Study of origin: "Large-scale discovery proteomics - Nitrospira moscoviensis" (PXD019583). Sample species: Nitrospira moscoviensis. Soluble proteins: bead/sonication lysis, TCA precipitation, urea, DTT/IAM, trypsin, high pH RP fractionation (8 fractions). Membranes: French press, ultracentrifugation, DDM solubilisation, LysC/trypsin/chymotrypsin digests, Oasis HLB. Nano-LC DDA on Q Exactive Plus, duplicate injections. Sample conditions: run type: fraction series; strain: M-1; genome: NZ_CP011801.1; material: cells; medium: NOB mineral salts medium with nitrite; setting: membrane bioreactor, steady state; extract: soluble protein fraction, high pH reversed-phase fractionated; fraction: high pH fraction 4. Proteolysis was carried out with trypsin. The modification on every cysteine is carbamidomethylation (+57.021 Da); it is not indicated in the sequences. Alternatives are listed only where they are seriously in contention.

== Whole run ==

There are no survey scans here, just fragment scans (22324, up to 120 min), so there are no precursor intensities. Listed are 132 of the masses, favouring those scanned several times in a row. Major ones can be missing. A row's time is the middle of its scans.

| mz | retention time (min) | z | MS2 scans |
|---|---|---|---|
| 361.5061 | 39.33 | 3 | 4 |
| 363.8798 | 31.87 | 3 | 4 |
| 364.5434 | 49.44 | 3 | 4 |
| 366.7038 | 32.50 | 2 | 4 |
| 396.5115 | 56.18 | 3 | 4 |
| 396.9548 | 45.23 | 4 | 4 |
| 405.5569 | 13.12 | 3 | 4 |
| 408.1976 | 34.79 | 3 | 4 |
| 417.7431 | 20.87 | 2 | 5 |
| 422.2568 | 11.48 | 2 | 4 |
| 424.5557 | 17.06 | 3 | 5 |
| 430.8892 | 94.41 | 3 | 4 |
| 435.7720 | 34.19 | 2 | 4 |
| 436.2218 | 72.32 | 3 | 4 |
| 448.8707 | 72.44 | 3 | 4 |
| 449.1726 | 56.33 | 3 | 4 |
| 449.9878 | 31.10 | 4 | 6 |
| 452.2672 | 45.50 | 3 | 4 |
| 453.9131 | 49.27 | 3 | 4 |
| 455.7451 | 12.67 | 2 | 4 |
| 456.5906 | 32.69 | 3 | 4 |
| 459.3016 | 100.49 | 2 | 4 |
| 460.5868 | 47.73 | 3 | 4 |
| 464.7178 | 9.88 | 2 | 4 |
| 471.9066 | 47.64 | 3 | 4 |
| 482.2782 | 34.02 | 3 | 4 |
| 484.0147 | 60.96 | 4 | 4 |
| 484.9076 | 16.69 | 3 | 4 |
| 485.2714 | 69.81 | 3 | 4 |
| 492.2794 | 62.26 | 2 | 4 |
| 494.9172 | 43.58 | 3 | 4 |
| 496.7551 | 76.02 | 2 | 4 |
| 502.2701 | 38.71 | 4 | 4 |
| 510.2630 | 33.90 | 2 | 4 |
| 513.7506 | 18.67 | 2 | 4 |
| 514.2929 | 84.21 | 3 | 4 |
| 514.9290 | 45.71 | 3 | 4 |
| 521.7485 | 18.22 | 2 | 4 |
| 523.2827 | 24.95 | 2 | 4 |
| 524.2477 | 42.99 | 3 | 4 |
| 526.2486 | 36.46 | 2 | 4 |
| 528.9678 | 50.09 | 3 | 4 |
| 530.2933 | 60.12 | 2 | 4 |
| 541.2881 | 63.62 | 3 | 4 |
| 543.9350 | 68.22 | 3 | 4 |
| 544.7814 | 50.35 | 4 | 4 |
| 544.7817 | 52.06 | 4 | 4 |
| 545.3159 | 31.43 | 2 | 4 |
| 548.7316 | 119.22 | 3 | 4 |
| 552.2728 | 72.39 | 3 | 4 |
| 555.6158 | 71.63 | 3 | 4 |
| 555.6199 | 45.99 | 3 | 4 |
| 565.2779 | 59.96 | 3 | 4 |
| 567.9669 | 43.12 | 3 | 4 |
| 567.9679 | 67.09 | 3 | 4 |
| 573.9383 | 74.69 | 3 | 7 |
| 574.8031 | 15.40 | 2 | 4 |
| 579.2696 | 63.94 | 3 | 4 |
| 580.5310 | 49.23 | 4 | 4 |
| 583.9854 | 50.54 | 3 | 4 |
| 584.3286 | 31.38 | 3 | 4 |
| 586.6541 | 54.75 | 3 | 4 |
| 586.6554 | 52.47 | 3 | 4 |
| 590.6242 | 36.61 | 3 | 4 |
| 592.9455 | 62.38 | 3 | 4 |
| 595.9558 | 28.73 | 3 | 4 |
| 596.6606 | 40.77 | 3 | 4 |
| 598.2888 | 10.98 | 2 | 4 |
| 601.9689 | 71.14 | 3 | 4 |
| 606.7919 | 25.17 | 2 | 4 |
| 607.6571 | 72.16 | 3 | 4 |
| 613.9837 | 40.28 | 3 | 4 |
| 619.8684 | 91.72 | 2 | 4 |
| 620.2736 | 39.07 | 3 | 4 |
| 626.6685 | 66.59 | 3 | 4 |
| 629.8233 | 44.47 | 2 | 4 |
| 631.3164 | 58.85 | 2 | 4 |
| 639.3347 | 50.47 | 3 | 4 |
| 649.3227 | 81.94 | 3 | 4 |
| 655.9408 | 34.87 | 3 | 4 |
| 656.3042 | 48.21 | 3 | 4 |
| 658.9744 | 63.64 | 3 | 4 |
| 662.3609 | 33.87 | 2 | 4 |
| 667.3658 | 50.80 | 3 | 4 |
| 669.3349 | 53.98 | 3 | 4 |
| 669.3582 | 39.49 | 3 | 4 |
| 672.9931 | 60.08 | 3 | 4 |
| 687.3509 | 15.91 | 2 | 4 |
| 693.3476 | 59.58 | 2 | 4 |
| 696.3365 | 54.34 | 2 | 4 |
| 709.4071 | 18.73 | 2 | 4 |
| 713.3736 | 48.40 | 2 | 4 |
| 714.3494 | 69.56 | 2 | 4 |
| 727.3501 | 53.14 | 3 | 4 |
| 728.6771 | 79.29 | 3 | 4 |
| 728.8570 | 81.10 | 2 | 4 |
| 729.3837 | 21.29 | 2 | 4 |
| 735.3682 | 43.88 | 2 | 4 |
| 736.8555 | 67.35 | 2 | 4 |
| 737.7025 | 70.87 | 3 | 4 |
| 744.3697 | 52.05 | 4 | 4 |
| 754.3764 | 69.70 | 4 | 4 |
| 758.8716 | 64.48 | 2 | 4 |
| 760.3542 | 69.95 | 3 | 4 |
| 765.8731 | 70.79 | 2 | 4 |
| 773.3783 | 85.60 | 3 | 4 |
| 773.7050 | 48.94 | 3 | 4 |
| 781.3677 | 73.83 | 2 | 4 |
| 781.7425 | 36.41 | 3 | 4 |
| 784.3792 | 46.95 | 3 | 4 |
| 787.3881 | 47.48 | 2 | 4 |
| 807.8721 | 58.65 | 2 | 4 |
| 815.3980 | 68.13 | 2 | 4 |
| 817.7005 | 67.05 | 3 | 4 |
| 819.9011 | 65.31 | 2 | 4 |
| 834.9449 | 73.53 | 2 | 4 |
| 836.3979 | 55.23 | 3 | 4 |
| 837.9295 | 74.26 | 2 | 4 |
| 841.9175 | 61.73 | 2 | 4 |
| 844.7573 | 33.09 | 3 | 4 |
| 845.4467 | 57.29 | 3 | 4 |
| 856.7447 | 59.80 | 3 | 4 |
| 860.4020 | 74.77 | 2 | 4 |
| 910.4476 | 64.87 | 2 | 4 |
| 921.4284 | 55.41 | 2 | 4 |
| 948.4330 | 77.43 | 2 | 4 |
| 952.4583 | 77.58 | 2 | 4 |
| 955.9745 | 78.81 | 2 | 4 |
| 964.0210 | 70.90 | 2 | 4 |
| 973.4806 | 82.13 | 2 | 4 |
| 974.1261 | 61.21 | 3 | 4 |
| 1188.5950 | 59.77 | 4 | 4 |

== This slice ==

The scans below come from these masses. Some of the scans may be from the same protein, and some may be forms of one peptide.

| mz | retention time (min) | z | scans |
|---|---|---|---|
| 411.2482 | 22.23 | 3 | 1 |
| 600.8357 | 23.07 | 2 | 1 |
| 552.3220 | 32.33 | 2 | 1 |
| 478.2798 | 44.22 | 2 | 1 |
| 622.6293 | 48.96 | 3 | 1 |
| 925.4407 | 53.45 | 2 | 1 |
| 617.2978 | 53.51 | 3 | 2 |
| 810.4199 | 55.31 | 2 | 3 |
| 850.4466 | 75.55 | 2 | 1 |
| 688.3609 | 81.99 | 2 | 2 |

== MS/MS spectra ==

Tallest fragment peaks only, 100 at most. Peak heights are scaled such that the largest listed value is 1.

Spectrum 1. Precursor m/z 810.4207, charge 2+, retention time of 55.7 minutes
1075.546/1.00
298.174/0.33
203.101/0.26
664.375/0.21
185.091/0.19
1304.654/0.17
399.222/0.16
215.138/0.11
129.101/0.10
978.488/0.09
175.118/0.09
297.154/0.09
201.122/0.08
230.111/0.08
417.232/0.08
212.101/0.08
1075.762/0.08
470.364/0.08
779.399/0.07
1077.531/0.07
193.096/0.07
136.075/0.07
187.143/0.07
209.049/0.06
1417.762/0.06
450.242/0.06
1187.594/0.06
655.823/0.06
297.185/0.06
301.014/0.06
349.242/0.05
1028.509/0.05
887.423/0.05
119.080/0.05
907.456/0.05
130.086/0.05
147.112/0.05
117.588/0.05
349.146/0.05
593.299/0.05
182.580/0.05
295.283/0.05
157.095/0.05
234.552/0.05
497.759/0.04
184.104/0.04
Call: TTITQPAQDLTFQR
Confidence: near certain
Alternative assignments: none
Protein: Type-2 restriction enzyme PaeR7I (paeR7IR, A0A0K2GCR1)
Peak assignments: 175.118: y1, 450.242: y3, 664.375: y5, 779.399: y6, 907.456: y7, 978.488: y8, 1075.546: y9, 1304.654: y11, 203.101: b2, 417.232: b4, 593.299: y10-H2O++, 185.091: b2-H2O, 298.174: b3-H2O, 399.222: b4-H2O, 187.143: int TI-CO, 212.101: int TQ-H2O, 215.138: int TI, 230.111: int TQ, 297.154: int QPA

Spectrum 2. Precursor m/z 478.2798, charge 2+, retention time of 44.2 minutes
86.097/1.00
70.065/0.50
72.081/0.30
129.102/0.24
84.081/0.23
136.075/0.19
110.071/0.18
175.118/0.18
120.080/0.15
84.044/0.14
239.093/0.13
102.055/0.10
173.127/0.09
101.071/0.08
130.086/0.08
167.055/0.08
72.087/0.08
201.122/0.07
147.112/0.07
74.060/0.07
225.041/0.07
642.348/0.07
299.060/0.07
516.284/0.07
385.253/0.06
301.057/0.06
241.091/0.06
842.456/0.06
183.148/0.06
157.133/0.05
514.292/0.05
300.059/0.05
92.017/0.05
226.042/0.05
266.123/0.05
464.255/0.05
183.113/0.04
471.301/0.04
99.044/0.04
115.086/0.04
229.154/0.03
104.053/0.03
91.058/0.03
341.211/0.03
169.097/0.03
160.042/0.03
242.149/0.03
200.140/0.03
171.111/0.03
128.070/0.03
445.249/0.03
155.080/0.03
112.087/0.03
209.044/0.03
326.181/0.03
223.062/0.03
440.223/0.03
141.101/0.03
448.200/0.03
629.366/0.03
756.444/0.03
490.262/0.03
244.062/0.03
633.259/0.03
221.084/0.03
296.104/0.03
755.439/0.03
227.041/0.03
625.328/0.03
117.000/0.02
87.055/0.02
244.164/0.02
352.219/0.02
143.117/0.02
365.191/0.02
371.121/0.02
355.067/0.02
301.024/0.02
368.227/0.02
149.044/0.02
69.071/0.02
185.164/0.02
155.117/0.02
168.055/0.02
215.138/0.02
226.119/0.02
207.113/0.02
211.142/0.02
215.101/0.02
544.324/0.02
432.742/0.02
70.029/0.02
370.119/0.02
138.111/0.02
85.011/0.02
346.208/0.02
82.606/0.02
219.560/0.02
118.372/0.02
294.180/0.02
Call: LSLQEPLR
Confidence: near certain
Alternative assignments: none
Protein: ATP-dependent DNA helicase RecQ (recQ, A0A0K2GIU9)
Peak assignments: 175.118: y1, 385.253: y3, 514.292: y4, 642.348: y5, 755.439: y6, 842.456: y7, 201.122: b2, 368.227: y3-NH3, 625.328: y5-NH3, 183.113: b2-H2O, 173.127: a2, 70.065: immonium P, 84.044: immonium E-H2O, 86.097: immonium L/I, 101.071: immonium Q, 102.055: immonium E, 112.087: immonium R-NH3

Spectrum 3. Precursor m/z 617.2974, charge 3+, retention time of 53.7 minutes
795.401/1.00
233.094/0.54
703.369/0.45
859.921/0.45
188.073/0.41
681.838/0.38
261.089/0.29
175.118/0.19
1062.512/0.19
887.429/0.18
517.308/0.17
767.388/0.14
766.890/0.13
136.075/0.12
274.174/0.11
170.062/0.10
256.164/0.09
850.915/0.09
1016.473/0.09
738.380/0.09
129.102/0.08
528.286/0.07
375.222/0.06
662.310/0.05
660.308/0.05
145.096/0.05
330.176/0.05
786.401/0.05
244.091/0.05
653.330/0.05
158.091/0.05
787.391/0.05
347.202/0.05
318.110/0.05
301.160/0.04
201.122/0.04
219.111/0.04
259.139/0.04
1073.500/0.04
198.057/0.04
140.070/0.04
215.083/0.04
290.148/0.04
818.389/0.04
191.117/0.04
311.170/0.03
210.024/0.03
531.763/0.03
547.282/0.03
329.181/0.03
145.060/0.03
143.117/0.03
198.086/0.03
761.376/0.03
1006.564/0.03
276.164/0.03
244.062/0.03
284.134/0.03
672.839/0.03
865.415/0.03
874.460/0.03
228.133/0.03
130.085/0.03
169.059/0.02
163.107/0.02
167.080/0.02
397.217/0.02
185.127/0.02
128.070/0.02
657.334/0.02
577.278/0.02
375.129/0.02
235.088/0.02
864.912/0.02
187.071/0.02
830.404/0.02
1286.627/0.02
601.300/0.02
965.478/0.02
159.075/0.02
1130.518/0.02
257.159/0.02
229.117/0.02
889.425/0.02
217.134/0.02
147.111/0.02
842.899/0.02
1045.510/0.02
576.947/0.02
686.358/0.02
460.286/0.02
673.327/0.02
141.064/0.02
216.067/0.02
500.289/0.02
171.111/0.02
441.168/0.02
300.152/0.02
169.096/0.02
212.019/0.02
Call: MEGGLGSRPFDGEGLATR
Confidence: near certain
Alternative assignments: none
Protein: Peptidase U62 (pmbA, A0A0K2GA68)
Peak assignments: 175.118: y1, 276.164: y2, 347.202: y3, 460.286: y4, 517.308: y5, 703.369: y7, 818.389: y8, 1062.512: y10, 531.763: y10++, 653.330: y12++, 681.838: y13++, 738.380: y14++, 766.890: y15++, 795.401: y16++, 859.921: y17++, 261.089: b2, 318.110: b3, 375.129: b4, 158.091: y1-NH3, 259.139: y2-NH3, 330.176: y3-NH3, 601.300: y11-NH3++, 672.839: y13-H2O++, 673.327: y13-NH3++, 786.401: y16-H2O++, 850.915: y17-H2O++, 233.094: a2, 143.117: int GL-CO, 145.060: int GS, 159.075: int EG-CO, 169.059: int EG-H2O, 171.111: int GL, 185.127: int LA, 187.071: int EG, 228.133: int GGL, 244.091: int EGG, 300.152: int EGL, 301.160: int GSR, 767.388: y15++ M+1

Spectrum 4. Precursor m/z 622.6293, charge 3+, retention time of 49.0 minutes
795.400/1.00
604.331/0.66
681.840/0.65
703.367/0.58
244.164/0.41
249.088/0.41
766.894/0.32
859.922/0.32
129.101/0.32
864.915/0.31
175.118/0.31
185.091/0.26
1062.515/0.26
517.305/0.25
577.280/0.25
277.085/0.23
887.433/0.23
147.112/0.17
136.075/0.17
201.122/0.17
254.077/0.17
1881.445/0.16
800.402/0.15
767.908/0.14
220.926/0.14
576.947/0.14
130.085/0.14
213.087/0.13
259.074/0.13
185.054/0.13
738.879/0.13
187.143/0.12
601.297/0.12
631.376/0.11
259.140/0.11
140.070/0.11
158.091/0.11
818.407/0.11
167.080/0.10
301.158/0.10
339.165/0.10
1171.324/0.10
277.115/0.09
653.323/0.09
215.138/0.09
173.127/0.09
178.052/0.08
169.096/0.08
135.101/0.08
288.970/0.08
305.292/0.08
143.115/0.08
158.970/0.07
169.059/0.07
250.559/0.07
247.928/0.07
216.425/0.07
Compared with scan 3, the neutral mass is about 16.00 Da heavier. Shared peaks include that scan's y7, y8, y10, y12++, y13++, y15++, y16++ and y17++. Moved by the same mass: that scan's b2 to 277.085.
Call: M(+15.99)EGGLGSRPFDGEGLATR
Confidence: near certain
Alternative assignments: none
Protein: Peptidase U62 (pmbA, A0A0K2GA68)
Peak assignments: 175.118: y1, 517.305: y5, 703.367: y7, 818.407: y8, 1062.515: y10, 653.323: y12++, 681.840: y13++, 766.894: y15++, 795.400: y16++, 859.922: y17++, 277.085: b2, 158.091: y1-NH3, 259.140: y2-NH3, 601.297: y11-NH3++, 213.087: b2-CH4SO, 259.074: b2-H2O, 249.088: a2, 301.158: int GSR

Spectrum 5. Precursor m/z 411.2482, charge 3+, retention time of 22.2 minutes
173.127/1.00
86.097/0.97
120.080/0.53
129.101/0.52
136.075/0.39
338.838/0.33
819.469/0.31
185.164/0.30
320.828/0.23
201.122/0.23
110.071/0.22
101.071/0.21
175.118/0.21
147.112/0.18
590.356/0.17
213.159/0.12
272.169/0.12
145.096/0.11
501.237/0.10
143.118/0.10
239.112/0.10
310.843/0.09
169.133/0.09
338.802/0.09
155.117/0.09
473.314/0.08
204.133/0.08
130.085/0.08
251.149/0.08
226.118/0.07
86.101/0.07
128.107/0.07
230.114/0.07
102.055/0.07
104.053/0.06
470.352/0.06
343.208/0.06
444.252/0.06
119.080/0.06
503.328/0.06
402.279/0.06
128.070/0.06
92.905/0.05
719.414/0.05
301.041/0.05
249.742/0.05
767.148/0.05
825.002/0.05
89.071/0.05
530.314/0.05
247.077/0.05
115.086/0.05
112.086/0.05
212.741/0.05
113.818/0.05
Call: TVVITQSSIRK
Confidence: near certain
Alternative assignments: none
Protein: Putative Helicase (C-terminal) (NITMOv2_2415, A0A0K2GCZ6)
Peak assignments: 147.112: y1, 503.328: y4, 590.356: y5, 819.469: y7, 201.122: b2, 129.101: y1-H2O, 130.085: y1-NH3, 173.127: a2, 444.252: int SSIR, 86.097: immonium L/I, 101.071: immonium Q, 112.086: immonium R-NH3

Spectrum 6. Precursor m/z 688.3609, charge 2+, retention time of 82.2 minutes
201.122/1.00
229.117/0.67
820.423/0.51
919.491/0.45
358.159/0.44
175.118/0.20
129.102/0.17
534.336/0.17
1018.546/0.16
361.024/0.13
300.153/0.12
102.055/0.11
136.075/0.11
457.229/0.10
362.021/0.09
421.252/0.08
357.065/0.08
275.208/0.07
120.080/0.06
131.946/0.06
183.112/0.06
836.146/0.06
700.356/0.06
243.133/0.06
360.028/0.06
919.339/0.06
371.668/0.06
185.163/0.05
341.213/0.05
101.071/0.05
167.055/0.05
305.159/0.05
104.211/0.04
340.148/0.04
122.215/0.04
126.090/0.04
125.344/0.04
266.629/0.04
Call: DIEVVGNDLVFR
Confidence: near certain
Alternative assignments: none
Protein: Peptidase U62 (pmbA, A0A0K2GA68)
Peak assignments: 175.118: y1, 421.252: y3, 534.336: y4, 820.423: y7, 919.491: y8, 229.117: b2, 358.159: b3, 457.229: b4, 305.159: y2-NH3, 340.148: b3-H2O, 201.122: a2, 243.133: int IE, 102.055: immonium E, 120.080: immonium F

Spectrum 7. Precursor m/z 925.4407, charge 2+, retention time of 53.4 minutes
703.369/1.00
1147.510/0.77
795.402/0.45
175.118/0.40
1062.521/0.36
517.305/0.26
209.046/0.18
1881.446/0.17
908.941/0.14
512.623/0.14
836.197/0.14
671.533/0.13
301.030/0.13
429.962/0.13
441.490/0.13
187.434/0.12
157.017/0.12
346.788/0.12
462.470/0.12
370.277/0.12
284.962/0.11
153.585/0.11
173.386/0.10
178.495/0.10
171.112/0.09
The same neutral mass as scan 3, in a different charge state and at about the same time. Recurring here: scan 3's y1, y5, y7, y10 and y16++.
Call: MEGGLGSRPFDGEGLATR
Confidence: very likely
Alternative assignments: none
Protein: Peptidase U62 (pmbA, A0A0K2GA68)
Peak assignments: 175.118: y1, 517.305: y5, 703.369: y7, 1062.521: y10, 795.402: y16++, 1147.510: b11, 171.112: int GL

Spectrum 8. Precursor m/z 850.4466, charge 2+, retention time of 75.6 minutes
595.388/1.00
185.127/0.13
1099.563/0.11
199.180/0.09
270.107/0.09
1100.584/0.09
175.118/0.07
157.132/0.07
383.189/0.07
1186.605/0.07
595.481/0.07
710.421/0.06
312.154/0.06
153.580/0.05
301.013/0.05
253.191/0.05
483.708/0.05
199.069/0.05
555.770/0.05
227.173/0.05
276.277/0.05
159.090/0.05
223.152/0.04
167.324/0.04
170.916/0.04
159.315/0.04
Call: LAESLSPYEDPPLLR
Confidence: very likely
Alternative assignments: none
Protein: Putative Helicase (C-terminal) (NITMOv2_2415, A0A0K2GCZ6)
Peak assignments: 175.118: y1, 595.388: y5, 710.421: y6, 1099.563: y9, 1186.605: y10, 185.127: b2, 383.189: b4-H2O, 157.132: a2, 199.180: int LL-CO, 227.173: int LL

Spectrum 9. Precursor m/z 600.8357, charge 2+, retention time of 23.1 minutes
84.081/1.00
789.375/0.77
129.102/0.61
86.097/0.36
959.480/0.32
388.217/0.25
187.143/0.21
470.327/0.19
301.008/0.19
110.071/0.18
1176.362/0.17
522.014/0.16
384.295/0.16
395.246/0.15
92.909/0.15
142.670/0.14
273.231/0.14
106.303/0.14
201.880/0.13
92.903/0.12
Call: KLGLPSTGNASR
Confidence: toss-up
Alternative assignments: none
Protein: Peptidase U62 (pmbA, A0A0K2GA68), if the peptide is right
Peak assignments: 789.375: y8, 959.480: y10, 84.081: immonium K-NH3, 86.097: immonium L/I

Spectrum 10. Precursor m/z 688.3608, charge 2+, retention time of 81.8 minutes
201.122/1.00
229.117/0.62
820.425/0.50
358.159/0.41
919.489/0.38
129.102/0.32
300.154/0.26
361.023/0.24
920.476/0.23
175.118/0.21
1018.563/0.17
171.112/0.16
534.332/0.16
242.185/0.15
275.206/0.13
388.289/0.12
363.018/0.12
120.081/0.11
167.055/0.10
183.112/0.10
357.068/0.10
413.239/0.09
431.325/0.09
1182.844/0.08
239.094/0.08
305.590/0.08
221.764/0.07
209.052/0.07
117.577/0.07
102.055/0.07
The same precursor as scan 6 and at about the same time. Shared peaks include that scan's b2, b3, y1, y4, y7 and y8.
Call: DIEVVGNDLVFR
Confidence: near certain
Alternative assignments: none
Protein: Peptidase U62 (pmbA, A0A0K2GA68)
Peak assignments: 175.118: y1, 534.332: y4, 820.425: y7, 919.489: y8, 1018.563: y9, 229.117: b2, 358.159: b3, 201.122: a2, 102.055: immonium E, 120.081: immonium F

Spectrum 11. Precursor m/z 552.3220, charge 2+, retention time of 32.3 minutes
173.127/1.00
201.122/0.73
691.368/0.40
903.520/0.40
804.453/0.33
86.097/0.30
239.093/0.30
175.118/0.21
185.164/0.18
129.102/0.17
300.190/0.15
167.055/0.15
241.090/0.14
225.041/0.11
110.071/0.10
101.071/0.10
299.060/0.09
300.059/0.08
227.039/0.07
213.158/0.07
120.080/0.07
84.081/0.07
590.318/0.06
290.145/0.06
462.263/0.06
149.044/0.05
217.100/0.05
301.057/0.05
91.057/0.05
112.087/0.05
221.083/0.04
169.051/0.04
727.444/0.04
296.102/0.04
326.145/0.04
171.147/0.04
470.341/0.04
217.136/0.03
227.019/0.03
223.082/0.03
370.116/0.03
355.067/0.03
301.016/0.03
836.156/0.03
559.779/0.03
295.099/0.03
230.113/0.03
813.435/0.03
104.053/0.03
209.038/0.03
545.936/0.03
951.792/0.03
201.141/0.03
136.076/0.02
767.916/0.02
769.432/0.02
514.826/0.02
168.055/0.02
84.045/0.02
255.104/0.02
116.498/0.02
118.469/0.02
Relative to scan 5, this peptide measures about 128.09 Da lighter. Recurring here: that scan's b2. Moved by the same mass: that scan's y5 to 462.263 (y4 here), y7 to 691.368 (y6 here).
Call: TVVITQSSIR
Confidence: near certain
Alternative assignments: none
Protein: Putative Helicase (C-terminal) (NITMOv2_2415, A0A0K2GCZ6)
Peak assignments: 175.118: y1, 462.263: y4, 590.318: y5, 691.368: y6, 804.453: y7, 903.520: y8, 201.122: b2, 300.190: b3, 173.127: a2, 185.164: int VI-CO, 213.158: int VI, 230.113: int TQ, 84.045: immonium Q-NH3, 86.097: immonium L/I, 101.071: immonium Q, 112.087: immonium R-NH3

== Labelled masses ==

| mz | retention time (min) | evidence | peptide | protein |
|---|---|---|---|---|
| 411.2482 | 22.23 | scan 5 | TVVITQSSIRK | Putative Helicase (C-terminal) (A0A0K2GCZ6) |
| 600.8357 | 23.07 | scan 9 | KLGLPSTGNASR (uncertain) | pmbA, if the peptide is right |
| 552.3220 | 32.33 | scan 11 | TVVITQSSIR | Putative Helicase (C-terminal) (A0A0K2GCZ6) |
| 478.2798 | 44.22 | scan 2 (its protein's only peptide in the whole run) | LSLQEPLR | recQ (rests on one peptide) |
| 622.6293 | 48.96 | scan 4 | M(+15.99)EGGLGSRPFDGEGLATR | pmbA |
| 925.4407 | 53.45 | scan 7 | MEGGLGSRPFDGEGLATR | pmbA |
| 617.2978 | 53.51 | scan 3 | MEGGLGSRPFDGEGLATR | pmbA |
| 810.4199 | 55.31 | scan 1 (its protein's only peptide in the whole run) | TTITQPAQDLTFQR | paeR7IR (rests on one peptide) |
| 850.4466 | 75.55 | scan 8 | LAESLSPYEDPPLLR | Putative Helicase (C-terminal) (A0A0K2GCZ6) |
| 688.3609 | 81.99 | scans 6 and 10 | DIEVVGNDLVFR | pmbA |

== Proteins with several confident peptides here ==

- Scans 3, 4, 6, 7 and 10: 2 peptides of Peptidase U62 (pmbA, A0A0K2GA68). These scans cover residues 299-316 and 432-443 of its 461 residues. Scan 9 may belong here too.
- Scans 5, 8 and 11: 3 peptides of Putative Helicase (C-terminal) (NITMOv2_2415, A0A0K2GCZ6). These scans cover residues 125-135 and 529-543 of its 619 residues.